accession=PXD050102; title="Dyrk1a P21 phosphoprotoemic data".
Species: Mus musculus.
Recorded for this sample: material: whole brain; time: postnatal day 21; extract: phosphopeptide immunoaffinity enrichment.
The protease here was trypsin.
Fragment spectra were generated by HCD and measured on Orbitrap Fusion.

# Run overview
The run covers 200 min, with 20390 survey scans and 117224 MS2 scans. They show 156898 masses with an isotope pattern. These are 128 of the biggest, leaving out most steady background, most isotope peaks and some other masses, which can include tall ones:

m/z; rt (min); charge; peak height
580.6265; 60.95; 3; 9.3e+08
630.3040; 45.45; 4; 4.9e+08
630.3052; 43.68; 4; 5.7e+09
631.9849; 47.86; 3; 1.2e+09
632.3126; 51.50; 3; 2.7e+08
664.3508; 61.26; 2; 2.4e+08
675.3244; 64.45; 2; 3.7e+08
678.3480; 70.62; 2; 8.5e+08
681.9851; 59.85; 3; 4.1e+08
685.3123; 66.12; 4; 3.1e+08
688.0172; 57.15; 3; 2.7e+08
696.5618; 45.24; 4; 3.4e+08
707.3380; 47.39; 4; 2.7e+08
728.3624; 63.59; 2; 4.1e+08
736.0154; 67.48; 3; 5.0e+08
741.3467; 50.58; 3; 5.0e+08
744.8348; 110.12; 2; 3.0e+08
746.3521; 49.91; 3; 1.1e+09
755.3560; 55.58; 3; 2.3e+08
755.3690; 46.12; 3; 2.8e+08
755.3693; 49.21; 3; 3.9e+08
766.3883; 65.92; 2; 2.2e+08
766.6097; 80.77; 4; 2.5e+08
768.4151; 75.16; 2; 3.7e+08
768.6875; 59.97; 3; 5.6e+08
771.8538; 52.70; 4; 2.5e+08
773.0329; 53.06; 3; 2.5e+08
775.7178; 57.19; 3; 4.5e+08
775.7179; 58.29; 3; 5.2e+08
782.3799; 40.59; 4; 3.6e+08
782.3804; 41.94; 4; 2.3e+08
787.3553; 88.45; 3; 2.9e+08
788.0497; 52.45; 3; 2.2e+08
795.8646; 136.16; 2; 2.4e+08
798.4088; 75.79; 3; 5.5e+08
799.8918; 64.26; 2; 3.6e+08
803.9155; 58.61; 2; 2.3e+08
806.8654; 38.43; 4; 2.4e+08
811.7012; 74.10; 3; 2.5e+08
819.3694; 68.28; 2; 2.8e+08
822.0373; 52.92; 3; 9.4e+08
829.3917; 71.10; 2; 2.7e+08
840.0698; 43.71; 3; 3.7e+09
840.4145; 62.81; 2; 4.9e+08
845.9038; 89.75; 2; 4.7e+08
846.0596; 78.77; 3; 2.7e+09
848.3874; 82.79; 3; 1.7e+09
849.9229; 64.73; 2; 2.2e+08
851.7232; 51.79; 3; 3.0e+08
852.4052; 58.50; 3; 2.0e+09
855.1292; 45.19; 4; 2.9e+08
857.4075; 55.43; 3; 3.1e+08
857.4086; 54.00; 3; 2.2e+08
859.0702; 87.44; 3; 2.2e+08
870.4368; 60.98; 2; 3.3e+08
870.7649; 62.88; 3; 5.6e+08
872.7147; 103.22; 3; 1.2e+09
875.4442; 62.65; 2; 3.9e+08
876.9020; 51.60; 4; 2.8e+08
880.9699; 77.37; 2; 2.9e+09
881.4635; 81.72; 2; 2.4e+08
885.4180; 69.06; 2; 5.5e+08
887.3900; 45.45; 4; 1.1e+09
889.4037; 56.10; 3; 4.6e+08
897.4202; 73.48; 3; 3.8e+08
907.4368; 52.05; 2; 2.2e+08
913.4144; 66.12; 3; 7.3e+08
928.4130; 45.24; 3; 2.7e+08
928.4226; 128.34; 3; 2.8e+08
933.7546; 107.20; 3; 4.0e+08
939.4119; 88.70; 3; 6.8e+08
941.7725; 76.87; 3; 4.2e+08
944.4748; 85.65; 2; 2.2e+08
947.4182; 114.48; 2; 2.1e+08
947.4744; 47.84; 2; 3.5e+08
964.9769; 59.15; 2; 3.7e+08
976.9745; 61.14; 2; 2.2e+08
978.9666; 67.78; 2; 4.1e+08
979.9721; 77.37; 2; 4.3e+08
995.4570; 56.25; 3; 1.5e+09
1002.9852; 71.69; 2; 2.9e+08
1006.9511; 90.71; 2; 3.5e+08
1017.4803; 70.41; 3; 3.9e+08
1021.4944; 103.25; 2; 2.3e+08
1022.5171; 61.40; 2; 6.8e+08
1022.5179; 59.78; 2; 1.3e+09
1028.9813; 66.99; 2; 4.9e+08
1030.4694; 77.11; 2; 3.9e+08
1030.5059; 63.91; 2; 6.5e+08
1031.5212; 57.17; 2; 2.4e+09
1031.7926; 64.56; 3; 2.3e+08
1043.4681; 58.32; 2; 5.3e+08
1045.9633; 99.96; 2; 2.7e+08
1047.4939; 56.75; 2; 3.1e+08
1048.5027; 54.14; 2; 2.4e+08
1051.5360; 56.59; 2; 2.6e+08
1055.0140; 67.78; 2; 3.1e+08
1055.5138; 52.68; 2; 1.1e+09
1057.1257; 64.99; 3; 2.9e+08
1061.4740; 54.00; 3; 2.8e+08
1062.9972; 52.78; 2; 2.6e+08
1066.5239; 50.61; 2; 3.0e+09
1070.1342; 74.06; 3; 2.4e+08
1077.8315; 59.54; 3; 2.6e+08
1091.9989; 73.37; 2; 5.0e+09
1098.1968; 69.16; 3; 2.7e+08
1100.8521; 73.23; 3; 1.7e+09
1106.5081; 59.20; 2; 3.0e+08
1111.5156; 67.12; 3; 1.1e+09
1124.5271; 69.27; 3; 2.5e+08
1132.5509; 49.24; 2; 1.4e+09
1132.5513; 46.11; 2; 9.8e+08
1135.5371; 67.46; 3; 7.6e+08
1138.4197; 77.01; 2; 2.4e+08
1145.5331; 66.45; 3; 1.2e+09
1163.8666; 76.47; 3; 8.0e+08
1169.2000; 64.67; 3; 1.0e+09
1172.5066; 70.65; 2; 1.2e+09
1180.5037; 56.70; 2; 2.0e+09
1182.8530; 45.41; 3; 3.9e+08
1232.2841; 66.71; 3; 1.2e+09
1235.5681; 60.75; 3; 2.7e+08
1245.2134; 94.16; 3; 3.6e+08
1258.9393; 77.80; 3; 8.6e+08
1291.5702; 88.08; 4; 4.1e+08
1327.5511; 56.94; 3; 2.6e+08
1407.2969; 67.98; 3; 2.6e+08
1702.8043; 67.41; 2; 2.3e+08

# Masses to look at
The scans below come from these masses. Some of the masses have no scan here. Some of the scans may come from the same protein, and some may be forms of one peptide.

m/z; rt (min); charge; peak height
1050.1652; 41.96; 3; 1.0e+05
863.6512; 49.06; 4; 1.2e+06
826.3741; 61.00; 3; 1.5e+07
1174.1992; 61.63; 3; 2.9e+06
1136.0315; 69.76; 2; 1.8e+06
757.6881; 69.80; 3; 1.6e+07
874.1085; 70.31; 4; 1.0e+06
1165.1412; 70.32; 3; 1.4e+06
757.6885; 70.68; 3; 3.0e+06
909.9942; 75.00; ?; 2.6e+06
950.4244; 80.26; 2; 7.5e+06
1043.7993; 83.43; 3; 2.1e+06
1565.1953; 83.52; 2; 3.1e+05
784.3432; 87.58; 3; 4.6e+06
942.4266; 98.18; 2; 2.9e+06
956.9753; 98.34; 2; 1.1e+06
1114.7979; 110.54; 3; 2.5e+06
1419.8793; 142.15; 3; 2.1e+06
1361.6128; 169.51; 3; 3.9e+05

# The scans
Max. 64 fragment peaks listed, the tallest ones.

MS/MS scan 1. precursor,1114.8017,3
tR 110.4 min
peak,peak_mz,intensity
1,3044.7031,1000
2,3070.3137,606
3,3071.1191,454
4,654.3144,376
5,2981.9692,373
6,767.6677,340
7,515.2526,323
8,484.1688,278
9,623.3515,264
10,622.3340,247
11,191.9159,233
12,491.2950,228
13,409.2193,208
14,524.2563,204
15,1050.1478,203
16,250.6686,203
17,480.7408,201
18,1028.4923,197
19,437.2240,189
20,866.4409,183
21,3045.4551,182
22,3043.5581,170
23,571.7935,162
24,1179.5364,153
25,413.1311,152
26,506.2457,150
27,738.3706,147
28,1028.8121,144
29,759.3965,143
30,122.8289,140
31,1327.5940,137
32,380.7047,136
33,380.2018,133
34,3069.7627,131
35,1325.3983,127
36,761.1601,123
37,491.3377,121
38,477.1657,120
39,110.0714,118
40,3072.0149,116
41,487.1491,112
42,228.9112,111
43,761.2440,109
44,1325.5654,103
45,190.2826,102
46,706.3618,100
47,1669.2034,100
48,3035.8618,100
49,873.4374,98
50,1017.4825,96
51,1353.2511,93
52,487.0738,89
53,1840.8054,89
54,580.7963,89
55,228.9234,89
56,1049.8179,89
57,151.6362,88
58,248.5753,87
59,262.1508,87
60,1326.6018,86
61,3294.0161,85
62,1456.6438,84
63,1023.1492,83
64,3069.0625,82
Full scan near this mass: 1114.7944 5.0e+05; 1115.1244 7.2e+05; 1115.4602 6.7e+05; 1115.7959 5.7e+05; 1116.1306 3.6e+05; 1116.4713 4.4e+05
Proposed sequence: (tmtpro)-STEHNSSLM(ox)VSES(ph)EFES(ph)DQDTLFSR - 65%; (tmtpro)-STEHNSSLM(ox)VS(ph)ESEFES(ph)DQDTLFSR - 30%
The doubt is over which residue is modified.
Peak labels (best match):
  110.0714 H immonium
  262.1508 y2
  380.2018 b4(2+)
  409.2193 y3
  437.2240 b5(2+)
  480.7408 b6(2+)
  515.2526 b7-H2O(2+)
  524.2563 b7(2+)
  571.7935 b8-H2O(2+)
  580.7963 b8(2+)
  622.3340 b3
  623.3515 y5
  654.3144 b9(2+)
  738.3706 y6
  759.3965 b4
  866.4409 y7
  873.4374 b5
  1179.5364 y10-H3PO4
  1326.6018 y11-H3PO4
  1327.5940 y11-H3PO4 isotope

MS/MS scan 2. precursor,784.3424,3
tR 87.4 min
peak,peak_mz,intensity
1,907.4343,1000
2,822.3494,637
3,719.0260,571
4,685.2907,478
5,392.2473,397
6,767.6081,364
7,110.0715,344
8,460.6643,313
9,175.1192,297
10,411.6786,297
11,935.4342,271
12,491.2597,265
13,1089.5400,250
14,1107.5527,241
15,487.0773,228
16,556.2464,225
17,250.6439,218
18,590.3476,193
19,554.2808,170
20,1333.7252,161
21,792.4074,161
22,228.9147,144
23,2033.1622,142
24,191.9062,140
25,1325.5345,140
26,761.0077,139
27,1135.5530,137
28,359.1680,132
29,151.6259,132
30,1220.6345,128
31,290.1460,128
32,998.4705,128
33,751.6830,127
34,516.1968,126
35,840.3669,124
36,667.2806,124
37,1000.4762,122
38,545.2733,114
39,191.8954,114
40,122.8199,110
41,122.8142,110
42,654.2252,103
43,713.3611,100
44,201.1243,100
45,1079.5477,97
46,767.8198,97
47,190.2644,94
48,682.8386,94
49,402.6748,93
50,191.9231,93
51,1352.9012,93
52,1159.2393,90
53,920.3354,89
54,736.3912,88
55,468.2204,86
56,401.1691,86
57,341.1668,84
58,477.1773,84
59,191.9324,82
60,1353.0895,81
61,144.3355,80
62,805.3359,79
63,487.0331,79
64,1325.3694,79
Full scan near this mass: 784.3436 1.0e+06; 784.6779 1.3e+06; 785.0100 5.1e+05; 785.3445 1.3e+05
Proposed sequence: (tmtpro)-SPTSDDISLLHES(ph)QS(ph)DR - 99%
Peak labels:
  110.0715 H immonium
  175.1192 y1
  290.1460 y2
  359.1680 y3-H3PO4
  392.2473 b1
  401.1691 int(PTSD)
  460.6643 y7-H3PO4(2+)
  516.1968 int(PTSDD)
  590.3476 b3
  654.2252 y5-H3PO4
  751.6830 precursor-H3PO4(3+)
  792.4074 b5
  907.4343 b6
  920.3354 y7-H3PO4
  1089.5400 b8-H2O
  1107.5527 b8
  1220.6345 b9
  1333.7252 b10

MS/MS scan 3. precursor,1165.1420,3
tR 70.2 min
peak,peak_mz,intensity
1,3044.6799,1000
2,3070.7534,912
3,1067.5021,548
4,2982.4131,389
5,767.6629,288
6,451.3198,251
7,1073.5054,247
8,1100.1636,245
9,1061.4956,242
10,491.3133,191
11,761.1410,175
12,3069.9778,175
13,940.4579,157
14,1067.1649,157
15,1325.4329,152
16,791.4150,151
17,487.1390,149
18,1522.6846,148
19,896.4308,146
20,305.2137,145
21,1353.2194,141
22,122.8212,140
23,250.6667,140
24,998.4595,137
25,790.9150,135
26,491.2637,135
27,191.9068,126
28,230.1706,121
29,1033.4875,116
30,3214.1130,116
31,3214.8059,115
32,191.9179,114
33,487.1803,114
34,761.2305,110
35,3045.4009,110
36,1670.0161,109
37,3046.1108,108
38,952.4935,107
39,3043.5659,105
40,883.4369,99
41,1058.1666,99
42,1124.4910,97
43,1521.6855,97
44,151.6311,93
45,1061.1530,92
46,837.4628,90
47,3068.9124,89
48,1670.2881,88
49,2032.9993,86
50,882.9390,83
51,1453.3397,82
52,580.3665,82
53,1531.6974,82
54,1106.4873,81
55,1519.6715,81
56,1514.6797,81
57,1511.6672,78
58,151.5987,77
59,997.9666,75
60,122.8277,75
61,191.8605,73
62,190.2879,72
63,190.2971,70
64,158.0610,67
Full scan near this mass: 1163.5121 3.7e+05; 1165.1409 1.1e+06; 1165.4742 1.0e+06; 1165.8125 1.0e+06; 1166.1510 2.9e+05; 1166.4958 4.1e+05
Proposed sequence: (tmtpro)-GFEEEHK(tmtpro)DS(ph)DDDS(ph)S(ph)DDEQEK(tmtpro) - 95%
Peak labels:
  305.2137 tag ion
  451.3198 y1
  580.3665 y2
  790.9150 b8(2+)
  791.4150 b8(2+) isotope
  837.4628 y4
  882.9390 b10-H3PO4(2+)
  883.4369 b10-H3PO4(2+) isotope
  896.4308 b5
  940.4579 b11-H3PO4(2+)
  952.4935 y5
  997.9666 b12-H3PO4(2+)
  998.4595 b12-H3PO4(2+) isotope
  1033.4875 b6
  1067.5021 y6

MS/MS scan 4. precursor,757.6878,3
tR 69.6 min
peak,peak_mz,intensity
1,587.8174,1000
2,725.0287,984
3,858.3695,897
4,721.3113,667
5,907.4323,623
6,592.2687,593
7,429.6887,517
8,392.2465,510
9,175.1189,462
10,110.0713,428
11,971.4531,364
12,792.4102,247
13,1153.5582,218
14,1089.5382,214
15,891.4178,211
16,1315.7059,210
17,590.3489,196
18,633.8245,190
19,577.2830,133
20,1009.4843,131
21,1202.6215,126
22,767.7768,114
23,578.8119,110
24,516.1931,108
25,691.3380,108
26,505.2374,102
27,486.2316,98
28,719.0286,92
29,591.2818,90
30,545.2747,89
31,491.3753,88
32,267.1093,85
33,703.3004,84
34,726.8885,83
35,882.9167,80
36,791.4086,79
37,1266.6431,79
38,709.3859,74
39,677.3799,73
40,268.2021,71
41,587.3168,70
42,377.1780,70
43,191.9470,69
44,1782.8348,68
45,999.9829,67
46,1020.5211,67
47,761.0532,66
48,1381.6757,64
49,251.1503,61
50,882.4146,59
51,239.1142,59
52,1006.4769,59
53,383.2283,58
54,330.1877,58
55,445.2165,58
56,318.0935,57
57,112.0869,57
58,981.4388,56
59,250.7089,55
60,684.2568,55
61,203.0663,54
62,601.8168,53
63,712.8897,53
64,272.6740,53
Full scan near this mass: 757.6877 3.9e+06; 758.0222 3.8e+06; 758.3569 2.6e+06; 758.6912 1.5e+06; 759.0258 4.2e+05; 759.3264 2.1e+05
Against scan 2, this peptide measures about 79.96 Da lighter. Recurring here: that scan's b1, b3, b5, b6 and y1.
Proposed sequence: (tmtpro)-SPTSDDIS(ph)LLHESQSDR - 99%
Peak labels:
  110.0713 H immonium
  112.0869 R-NH3 immonium
  175.1189 y1
  203.0663 int(SD)
  239.1142 int(HE-CO)
  251.1503 int(LH)
  267.1093 int(HE)
  318.0935 int(SDD)
  377.1780 y3
  392.2465 b1
  429.6887 y7(2+)
  486.2316 y8(2+)
  505.2374 y4
  516.1931 int(PTSDD)
  577.2830 y10-H3PO4(2+)
  590.3489 b3
  592.2687 y5
  633.8245 y11-H3PO4(2+)
  677.3799 b4
  691.3380 y12-H3PO4(2+)
  703.3004 y6-H2O
  721.3113 y6
  725.0287 precursor-H3PO4(3+)
  726.8885 b11-H3PO4(2+)
  791.4086 b12-H3PO4(2+)
  792.4102 b5
  858.3695 y7
  891.4178 y16-H3PO4(2+)
  907.4323 b6
  971.4531 y8
  999.9829 b16-H3PO4(2+)
  1020.5211 b7
  1089.5382 b8-H3PO4
  1153.5582 y10-H3PO4
  1202.6215 b9-H3PO4
  1266.6431 y11-H3PO4
  1315.7059 b10-H3PO4
  1381.6757 y12-H3PO4

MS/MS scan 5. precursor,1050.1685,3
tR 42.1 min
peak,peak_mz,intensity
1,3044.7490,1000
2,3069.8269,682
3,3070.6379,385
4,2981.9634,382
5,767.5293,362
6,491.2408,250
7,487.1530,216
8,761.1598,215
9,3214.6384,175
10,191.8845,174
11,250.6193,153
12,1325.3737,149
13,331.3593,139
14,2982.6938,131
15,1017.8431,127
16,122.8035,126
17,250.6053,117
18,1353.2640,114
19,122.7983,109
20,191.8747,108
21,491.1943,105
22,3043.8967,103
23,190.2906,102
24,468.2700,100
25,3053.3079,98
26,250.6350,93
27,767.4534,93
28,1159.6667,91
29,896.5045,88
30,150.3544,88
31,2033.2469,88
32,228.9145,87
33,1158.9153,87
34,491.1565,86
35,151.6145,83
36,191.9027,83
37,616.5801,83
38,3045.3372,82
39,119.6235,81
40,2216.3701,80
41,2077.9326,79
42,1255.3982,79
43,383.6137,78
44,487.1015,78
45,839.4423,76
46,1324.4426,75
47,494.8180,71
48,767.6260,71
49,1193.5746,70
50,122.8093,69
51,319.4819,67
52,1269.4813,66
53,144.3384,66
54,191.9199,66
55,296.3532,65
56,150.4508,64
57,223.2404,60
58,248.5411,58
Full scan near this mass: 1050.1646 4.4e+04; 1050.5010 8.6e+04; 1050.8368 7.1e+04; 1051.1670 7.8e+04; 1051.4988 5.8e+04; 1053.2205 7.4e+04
Proposed sequence: no reliable match

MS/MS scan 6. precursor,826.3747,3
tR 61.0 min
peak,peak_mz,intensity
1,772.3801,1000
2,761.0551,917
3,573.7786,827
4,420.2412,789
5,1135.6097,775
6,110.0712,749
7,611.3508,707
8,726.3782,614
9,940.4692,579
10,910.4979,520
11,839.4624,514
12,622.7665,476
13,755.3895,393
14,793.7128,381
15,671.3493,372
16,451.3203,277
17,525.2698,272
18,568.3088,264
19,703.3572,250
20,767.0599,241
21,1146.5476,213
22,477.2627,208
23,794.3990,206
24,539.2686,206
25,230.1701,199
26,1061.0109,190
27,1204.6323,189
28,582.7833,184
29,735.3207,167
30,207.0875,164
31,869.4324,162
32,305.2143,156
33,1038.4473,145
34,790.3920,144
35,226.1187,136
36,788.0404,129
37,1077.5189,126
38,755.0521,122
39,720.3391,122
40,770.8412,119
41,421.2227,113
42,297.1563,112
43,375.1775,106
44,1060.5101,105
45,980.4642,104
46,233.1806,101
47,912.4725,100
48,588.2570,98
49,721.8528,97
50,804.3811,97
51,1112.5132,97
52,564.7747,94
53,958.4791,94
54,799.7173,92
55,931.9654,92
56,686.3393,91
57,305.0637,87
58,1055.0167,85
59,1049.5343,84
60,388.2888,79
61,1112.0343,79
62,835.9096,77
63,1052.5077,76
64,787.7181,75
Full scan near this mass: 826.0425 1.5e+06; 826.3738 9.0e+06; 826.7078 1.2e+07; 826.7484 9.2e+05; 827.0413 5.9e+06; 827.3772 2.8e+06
Proposed sequence: (tmtpro)-DGPES(ph)PAHS(ph)PQALDC(cam)K(tmtpro) - 99%
Peak labels:
  110.0712 H immonium
  226.1187 int(PQ)
  297.1563 int(PQA)
  305.0637 int(HS(ph))
  305.2143 tag ion
  420.2412 b1
  451.3203 y1
  477.2627 b2
  525.2698 int(PQALD)
  539.2686 b8-H3PO4(2+)
  568.3088 y7(2+)
  588.2570 b8(2+)
  611.3508 y2
  622.7665 b9-H3PO4(2+)
  671.3493 y9-H3PO4(2+)
  703.3572 b4
  720.3391 y9(2+)
  726.3782 y3
  735.3207 b11-H3PO4(2+)
  755.3895 y11-H3PO4(2+)
  770.8412 b12-H3PO4(2+)
  772.3801 b5-H3PO4
  793.7128 precursor-H3PO4(3+)
  804.3811 y11(2+)
  839.4624 y4
  869.4324 b6-H3PO4
  910.4979 y5
  940.4692 b7-H3PO4
  1038.4473 b7
  1077.5189 b8-H3PO4
  1135.6097 y7
  1204.6323 y8-H3PO4

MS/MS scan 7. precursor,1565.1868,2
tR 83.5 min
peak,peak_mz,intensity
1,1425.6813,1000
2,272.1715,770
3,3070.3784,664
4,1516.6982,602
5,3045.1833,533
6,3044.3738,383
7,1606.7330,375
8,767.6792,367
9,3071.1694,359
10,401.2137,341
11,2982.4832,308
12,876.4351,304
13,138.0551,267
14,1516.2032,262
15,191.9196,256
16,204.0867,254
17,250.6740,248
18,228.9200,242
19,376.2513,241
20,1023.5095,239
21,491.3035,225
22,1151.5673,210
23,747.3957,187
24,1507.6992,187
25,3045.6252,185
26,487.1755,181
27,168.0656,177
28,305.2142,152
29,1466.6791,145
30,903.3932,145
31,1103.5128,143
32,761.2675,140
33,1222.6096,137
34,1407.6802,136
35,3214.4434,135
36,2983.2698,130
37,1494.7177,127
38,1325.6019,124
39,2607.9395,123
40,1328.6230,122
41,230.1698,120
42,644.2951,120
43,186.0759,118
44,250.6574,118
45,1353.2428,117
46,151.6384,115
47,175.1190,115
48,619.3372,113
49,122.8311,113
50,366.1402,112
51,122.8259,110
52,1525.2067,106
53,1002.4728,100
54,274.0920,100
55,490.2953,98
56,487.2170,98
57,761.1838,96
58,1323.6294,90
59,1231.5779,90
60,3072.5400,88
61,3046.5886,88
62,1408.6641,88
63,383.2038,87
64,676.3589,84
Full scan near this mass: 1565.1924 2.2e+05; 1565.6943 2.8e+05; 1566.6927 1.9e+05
Proposed sequence: (tmtpro)-ANEGAEFQAEDAS(ph)PPGATVC(cam)VQDEPR - 99%
Peak labels:
  175.1190 y1
  272.1715 y2
  305.2142 tag ion
  376.2513 b1
  383.2038 y3-H2O
  401.2137 y3
  490.2953 b2
  619.3372 b3
  644.2951 y5
  676.3589 b4
  747.3957 b5
  876.4351 b6
  903.3932 y7
  1002.4728 y8
  1023.5095 b7
  1103.5128 y9
  1151.5673 b8
  1222.6096 b9
  1231.5779 y11
  1328.6230 y12
  1407.6802 y13-H2O
  1408.6641 y13-NH3
  1425.6813 y13
  1466.6791 b11
  1494.7177 y14-H3PO4
  1516.2032 precursor-H3PO4(2+)
  1516.6982 precursor-H3PO4(2+) isotope
  1606.7330 b13-H3PO4

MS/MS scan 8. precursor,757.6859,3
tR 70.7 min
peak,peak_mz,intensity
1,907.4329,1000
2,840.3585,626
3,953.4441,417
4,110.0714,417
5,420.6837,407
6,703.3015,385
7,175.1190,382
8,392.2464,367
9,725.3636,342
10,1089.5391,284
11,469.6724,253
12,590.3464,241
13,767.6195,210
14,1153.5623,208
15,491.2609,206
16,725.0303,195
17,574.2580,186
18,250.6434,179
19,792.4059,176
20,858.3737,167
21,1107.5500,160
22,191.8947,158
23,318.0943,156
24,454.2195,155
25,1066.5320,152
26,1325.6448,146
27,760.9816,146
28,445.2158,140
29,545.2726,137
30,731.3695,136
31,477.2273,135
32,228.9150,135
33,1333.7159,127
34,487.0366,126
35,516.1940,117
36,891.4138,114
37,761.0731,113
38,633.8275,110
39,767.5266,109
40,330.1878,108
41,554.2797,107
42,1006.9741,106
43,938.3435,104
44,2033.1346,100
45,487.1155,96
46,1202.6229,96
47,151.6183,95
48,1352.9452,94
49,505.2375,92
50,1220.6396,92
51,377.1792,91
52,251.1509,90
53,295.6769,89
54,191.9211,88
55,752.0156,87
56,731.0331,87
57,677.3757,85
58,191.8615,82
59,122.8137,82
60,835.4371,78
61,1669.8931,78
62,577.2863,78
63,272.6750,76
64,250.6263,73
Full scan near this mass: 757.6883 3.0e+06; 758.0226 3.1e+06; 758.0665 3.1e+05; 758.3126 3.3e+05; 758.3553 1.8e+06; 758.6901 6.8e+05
Same precursor as scan 4. A modification may sit on another residue here, which would move the fragments between the two sites. The peaks in common include that scan's b1, b3, b4, b5, b6, y1, y3 and y4.
Proposed sequence: (tmtpro)-SPTSDDISLLHES(ph)QSDR - 99%
Peak labels:
  110.0714 H immonium
  175.1190 y1
  251.1509 int(LH)
  318.0943 int(SDD)
  377.1792 y3
  392.2464 b1
  420.6837 y7-H3PO4(2+)
  469.6724 y7(2+)
  477.2273 y8-H3PO4(2+)
  505.2375 y4
  516.1940 int(PTSDD)
  574.2580 y5-H3PO4
  577.2863 y10-H3PO4(2+)
  590.3464 b3
  633.8275 y11-H3PO4(2+)
  677.3757 b4
  703.3015 y6-H3PO4
  725.0303 precursor-H3PO4(3+)
  725.3636 precursor-H3PO4(3+) isotope
  752.0156 precursor-NH3(3+)
  792.4059 b5
  840.3585 y7-H3PO4
  891.4138 y16-H3PO4(2+)
  907.4329 b6
  938.3435 y7
  953.4441 y8-H3PO4
  1066.5320 y9-H3PO4
  1089.5391 b8-H2O
  1107.5500 b8
  1153.5623 y10-H3PO4
  1202.6229 b9-H2O
  1220.6396 b9
  1333.7159 b10

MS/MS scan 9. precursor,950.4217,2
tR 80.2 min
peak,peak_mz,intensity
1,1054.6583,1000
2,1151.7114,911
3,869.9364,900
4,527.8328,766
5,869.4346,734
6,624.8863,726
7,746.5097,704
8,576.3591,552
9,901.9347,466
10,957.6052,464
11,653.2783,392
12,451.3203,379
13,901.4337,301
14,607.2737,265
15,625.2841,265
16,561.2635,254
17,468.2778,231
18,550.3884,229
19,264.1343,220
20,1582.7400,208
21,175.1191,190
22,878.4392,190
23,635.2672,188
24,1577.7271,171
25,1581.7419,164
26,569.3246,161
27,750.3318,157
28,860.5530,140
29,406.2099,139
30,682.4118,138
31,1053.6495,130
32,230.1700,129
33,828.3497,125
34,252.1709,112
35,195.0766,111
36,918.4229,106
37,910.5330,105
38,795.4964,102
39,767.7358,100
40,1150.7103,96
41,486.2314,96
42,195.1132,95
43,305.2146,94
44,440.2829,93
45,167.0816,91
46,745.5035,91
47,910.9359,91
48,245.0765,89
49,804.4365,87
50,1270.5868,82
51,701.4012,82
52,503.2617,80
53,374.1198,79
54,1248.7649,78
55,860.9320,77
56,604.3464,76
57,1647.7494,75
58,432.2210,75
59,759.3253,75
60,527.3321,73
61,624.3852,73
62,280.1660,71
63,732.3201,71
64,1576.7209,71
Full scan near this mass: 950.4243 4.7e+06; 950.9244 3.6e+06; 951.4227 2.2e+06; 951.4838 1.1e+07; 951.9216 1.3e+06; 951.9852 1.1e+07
Proposed sequence: (tmtpro)-YTILDS(ph)M(ox)DEQER - 90%
Peak labels:
  175.1191 y1
  305.2146 tag ion
  432.2210 y3
  440.2829 a1
  468.2778 b1
  561.2635 y4
  569.3246 b2
  682.4118 b3
  759.3253 y6-CH4SO
  795.4964 b4
  901.4337 precursor-H3PO4(2+)
  901.9347 precursor-H3PO4(2+) isotope
  918.4229 precursor-CH4SO(2+)

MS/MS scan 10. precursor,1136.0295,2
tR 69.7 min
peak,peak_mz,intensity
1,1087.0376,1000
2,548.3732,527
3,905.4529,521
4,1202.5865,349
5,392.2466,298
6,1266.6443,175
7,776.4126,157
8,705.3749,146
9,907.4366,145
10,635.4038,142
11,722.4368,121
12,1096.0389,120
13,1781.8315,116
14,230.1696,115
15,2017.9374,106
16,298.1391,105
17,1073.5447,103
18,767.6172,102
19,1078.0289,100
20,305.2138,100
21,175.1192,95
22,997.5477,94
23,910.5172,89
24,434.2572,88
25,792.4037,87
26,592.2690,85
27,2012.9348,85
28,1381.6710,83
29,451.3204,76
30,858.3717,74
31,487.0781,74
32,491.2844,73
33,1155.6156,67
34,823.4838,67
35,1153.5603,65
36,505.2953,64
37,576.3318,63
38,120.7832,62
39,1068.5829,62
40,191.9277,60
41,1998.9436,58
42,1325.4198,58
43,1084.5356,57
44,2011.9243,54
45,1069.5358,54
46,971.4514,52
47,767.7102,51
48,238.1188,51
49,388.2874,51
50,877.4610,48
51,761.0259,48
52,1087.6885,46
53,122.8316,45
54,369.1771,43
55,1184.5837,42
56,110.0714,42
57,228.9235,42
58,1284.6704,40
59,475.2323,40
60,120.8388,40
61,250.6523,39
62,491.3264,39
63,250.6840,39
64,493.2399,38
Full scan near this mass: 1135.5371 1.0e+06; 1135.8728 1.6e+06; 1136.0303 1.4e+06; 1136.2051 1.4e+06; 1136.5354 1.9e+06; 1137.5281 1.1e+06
Same neutral mass as scan 4, in a different charge state and at about the same time. Recurring here: scan 4's b1, b5, b6, y1, y5, y7 and y8.
Proposed sequence: (tmtpro)-SPTSDDIS(ph)LLHESQSDR - 98%
Peak labels:
  110.0714 H immonium
  175.1192 y1
  305.2138 tag ion
  392.2466 b1
  592.2690 y5
  792.4037 b5
  858.3717 y7
  907.4366 b6
  971.4514 y8
  1084.5356 y9
  1087.0376 precursor-H3PO4(2+)
  1153.5603 y10-H3PO4
  1266.6443 y11-H3PO4
  1381.6710 y12-H3PO4
  1781.8315 y16-H3PO4
  1998.9436 b16-H3PO4

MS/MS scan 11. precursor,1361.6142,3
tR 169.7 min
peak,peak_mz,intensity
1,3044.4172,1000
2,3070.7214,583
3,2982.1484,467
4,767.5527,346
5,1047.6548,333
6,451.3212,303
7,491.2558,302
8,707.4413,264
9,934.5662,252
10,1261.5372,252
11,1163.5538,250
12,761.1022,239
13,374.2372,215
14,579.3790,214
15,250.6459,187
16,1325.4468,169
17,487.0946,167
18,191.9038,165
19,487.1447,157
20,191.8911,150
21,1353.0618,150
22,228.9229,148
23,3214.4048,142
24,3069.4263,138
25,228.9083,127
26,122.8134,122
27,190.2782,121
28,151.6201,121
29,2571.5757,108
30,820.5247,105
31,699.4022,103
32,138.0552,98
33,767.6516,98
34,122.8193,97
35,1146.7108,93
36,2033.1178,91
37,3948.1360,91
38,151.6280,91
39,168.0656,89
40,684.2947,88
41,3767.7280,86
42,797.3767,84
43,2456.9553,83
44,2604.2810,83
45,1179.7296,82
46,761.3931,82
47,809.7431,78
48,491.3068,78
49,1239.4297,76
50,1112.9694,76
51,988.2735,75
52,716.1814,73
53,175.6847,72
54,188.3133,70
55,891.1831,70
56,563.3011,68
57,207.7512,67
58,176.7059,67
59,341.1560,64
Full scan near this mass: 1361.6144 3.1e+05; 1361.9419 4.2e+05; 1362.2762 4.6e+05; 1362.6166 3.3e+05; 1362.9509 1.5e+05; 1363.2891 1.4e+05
Proposed sequence: (tmtpro)-S(ph)PDLGEYDPLTQADS(ph)DES(ph)EDDLVLNLQQK(tmtpro) - 35%; (tmtpro)-S(ph)PDLGEYDPLT(ph)QADS(ph)DESEDDLVLNLQQK(tmtpro) - 30%; (tmtpro)-S(ph)PDLGEYDPLT(ph)QADSDES(ph)EDDLVLNLQQK(tmtpro) - 25%
The doubt is over which residue is modified.
Peak labels (best match):
  451.3212 y1
  579.3790 y2
  684.2947 b3
  699.4022 b4-H3PO4
  707.4413 y3
  797.3767 b4
  820.5247 y4
  934.5662 y5
  1047.6548 y6
  1146.7108 y7
  1163.5538 b8-H3PO4
  1261.5372 b8

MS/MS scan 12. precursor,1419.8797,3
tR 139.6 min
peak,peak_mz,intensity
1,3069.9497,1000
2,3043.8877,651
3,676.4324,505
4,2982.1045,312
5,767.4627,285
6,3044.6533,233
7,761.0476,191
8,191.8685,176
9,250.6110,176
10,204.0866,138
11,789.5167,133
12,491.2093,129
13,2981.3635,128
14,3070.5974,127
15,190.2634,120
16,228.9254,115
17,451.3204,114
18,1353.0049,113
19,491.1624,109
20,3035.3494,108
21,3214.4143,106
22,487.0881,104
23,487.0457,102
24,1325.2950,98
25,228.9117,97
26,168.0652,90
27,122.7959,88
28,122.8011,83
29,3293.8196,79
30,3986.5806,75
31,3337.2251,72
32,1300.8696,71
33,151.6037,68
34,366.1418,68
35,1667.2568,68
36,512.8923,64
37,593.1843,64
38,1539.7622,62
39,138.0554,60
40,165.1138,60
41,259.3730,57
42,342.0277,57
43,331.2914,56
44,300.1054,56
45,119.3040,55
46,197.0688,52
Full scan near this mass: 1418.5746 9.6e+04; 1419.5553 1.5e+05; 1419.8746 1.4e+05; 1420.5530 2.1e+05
Proposed sequence: no peptide assigned

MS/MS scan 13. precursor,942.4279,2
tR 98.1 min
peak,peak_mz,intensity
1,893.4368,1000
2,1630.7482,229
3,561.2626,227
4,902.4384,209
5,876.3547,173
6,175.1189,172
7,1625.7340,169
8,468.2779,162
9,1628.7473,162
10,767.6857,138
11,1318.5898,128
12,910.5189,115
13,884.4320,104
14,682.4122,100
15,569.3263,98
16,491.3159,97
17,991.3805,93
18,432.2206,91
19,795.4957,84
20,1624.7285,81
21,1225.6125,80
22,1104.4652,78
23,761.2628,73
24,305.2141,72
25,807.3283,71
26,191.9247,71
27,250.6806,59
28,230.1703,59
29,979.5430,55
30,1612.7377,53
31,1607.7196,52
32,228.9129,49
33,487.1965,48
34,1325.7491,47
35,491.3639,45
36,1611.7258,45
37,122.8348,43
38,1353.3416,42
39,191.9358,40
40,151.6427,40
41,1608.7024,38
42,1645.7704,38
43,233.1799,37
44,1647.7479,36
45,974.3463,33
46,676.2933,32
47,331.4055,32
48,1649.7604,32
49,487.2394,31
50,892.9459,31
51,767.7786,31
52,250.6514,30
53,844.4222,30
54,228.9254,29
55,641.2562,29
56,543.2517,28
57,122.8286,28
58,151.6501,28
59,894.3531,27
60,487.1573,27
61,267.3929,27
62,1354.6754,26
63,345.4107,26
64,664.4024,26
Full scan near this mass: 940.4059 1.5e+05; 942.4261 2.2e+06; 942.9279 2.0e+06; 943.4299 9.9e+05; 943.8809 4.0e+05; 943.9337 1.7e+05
Against scan 9, the neutral mass is about 15.99 Da lighter. Shared peaks include scan 9's b1, b2, b3, b4, y1, y3 and y4.
Proposed sequence: (tmtpro)-YTILDS(ph)MDEQER - 99%
Peak labels:
  175.1189 y1
  305.2141 tag ion
  432.2206 y3
  468.2779 b1
  543.2517 y4-H2O
  561.2626 y4
  569.3263 b2
  664.4024 b3-H2O
  676.2933 y5
  682.4122 b3
  795.4957 b4
  807.3283 y6
  876.3547 y7-H3PO4
  893.4368 precursor-H3PO4(2+)
  910.5189 b5
  979.5430 b6-H3PO4
  991.3805 y8-H3PO4
  1104.4652 y9-H3PO4
  1225.6125 b8-H3PO4
  1318.5898 y11-H3PO4

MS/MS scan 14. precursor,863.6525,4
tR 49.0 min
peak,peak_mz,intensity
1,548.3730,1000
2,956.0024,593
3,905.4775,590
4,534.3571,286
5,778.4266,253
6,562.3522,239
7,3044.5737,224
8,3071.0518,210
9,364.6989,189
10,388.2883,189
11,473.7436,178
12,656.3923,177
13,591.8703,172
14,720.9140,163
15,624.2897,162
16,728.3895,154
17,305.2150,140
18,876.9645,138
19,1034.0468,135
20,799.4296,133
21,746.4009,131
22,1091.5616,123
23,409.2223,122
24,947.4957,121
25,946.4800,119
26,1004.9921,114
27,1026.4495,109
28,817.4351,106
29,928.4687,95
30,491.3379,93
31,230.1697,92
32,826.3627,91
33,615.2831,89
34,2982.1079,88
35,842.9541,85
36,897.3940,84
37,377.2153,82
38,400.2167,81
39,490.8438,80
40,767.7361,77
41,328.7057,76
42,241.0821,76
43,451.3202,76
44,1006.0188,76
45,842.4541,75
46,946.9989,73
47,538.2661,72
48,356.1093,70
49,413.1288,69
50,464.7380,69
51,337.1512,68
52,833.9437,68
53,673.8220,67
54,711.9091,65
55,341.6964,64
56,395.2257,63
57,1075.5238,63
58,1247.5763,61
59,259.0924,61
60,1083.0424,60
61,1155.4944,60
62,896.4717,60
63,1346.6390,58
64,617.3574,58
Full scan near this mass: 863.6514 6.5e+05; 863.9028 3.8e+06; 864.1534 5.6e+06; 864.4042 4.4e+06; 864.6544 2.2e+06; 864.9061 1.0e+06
Proposed sequence: (ac)-SDLRITEAFLY(ph)MDY(ph)LC(cam)FRALC(cam)C(cam)K(tmtpro) - 45%
Peak labels:
  305.2150 tag ion
  364.6989 b6(2+)
  451.3202 y1
  464.7380 b8(2+)
  538.2661 b9(2+)
  728.3895 b6
  928.4687 b8

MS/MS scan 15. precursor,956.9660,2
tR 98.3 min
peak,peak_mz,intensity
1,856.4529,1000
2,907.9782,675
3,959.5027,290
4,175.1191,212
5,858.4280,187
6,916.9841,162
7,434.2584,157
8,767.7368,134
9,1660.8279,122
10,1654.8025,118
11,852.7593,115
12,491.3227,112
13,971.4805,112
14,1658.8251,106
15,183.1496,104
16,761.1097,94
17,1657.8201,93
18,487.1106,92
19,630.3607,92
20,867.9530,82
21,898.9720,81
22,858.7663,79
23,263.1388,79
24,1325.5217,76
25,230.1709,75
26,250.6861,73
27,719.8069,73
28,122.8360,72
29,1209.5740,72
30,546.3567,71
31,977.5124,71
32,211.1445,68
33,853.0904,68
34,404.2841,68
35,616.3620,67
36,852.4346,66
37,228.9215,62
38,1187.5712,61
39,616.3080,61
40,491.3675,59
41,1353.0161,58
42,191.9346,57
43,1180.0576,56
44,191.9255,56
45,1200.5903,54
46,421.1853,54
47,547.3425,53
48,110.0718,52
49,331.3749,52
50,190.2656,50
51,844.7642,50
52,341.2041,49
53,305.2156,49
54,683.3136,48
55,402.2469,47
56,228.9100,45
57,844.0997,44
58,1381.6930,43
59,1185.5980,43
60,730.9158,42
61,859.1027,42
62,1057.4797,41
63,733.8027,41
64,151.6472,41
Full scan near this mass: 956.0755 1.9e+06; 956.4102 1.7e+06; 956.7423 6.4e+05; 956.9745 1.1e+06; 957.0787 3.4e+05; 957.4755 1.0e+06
Proposed sequence: (tmtpro)-ELS(ph)LDDPEVEQVR - 99%
Peak labels:
  175.1191 y1
  305.2156 tag ion
  402.2469 y3
  434.2584 b1
  547.3425 b2
  616.3620 b3-H3PO4
  630.3607 y5
  856.4529 y7
  907.9782 precursor-H3PO4(2+)
  959.5027 b6-H3PO4
  971.4805 y8
  1057.4797 b6
  1185.5980 b8-H3PO4
  1381.6930 y12-H3PO4

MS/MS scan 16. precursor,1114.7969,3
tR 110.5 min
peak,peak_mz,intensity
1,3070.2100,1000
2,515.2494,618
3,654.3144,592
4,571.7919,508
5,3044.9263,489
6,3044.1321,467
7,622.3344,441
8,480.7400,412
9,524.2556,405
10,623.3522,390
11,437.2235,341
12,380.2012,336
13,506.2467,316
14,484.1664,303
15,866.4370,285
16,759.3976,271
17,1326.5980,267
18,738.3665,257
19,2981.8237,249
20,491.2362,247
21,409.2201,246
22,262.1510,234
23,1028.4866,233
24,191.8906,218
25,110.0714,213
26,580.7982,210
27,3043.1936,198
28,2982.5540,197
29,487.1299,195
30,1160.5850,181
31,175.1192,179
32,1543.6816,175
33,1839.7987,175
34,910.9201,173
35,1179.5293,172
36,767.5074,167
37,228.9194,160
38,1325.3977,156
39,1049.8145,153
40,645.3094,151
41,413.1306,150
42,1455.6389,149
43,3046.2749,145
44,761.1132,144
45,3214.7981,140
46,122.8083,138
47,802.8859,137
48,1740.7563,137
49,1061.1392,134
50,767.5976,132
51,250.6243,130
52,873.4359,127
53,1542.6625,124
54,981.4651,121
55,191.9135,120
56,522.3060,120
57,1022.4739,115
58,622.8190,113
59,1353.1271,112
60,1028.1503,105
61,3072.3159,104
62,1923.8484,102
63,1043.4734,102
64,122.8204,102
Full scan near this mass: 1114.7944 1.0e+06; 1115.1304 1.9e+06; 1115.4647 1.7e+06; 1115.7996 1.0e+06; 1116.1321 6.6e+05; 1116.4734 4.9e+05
Proposed sequence: (tmtpro)-STEHNSSLM(ox)VS(ph)ESEFES(ph)DQDTLFSR - 95%
Peak labels:
  110.0714 H immonium
  175.1192 y1
  262.1510 y2
  380.2012 b4(2+)
  409.2201 y3
  437.2235 b5(2+)
  480.7400 b6(2+)
  491.2362 y8(2+)
  515.2494 b7-H2O(2+)
  522.3060 y4
  524.2556 b7(2+)
  571.7919 b8-H2O(2+)
  580.7982 b8(2+)
  622.3344 b3
  623.3522 y5
  645.3094 b9-H2O(2+)
  654.3144 b9(2+)
  759.3976 b4
  802.8859 b12-H3PO4(2+)
  866.4370 y7
  873.4359 b5
  910.9201 b14-H3PO4(2+)
  981.4651 y8
  1160.5850 b8
  1179.5293 y10-H3PO4
  1326.5980 y11-H3PO4
  1455.6389 y12-H3PO4
  1542.6625 y13-H3PO4

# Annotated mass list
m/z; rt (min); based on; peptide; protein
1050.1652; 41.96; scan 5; unknown; -
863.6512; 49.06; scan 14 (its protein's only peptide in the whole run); (ac)-SDLRITEAFLY(ph)MDY(ph)LC(cam)FRALC(cam)C(cam)K(tmtpro) (only a guess); Arl15, if the peptide is right (rests on one peptide)
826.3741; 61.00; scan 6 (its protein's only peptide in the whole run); (tmtpro)-DGPES(ph)PAHS(ph)PQALDC(cam)K(tmtpro); Amer3 (rests on one peptide)
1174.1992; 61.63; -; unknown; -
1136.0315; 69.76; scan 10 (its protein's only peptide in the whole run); (tmtpro)-SPTSDDIS(ph)LLHESQSDR; Rnf11 (rests on one peptide)
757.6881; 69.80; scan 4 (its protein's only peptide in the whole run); (tmtpro)-SPTSDDIS(ph)LLHESQSDR; Rnf11 (rests on one peptide)
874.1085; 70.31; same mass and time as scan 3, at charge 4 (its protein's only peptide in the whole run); (tmtpro)-GFEEEHK(tmtpro)DS(ph)DDDS(ph)S(ph)DDEQEK(tmtpro); Sf3b2 (rests on one peptide)
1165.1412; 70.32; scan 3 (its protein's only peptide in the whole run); (tmtpro)-GFEEEHK(tmtpro)DS(ph)DDDS(ph)S(ph)DDEQEK(tmtpro); Sf3b2 (rests on one peptide)
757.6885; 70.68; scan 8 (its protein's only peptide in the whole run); (tmtpro)-SPTSDDISLLHES(ph)QSDR; Rnf11 (rests on one peptide)
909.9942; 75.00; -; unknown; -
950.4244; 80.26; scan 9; (tmtpro)-YTILDS(ph)M(ox)DEQER; Kiaa0319
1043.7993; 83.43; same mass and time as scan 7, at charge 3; (tmtpro)-ANEGAEFQAEDAS(ph)PPGATVC(cam)VQDEPR; Palm3
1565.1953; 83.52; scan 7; (tmtpro)-ANEGAEFQAEDAS(ph)PPGATVC(cam)VQDEPR; Palm3
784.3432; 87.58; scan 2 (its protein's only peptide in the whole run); (tmtpro)-SPTSDDISLLHES(ph)QS(ph)DR; Rnf11 (rests on one peptide)
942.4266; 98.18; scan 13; (tmtpro)-YTILDS(ph)MDEQER; Kiaa0319
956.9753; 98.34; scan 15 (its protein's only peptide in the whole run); (tmtpro)-ELS(ph)LDDPEVEQVR; Aarsd1 (rests on one peptide)
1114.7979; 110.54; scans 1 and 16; (tmtpro)-STEHNSSLM(ox)VS(ph)ESEFES(ph)DQDTLFSR; Kiaa0319
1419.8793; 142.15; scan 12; unknown; -
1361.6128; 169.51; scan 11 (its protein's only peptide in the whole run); (tmtpro)-S(ph)PDLGEYDPLTQADS(ph)DES(ph)EDDLVLNLQQK(tmtpro) (site uncertain); Fam234b (rests on one peptide)

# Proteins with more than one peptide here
- Scans 1, 9, 13 and 16: 2 peptides of Dyslexia-associated protein KIAA0319 homolog (Kiaa0319, Q5SZV5). These scans cover residues 1004-1015 and 1028-1052 of its 1081 residues.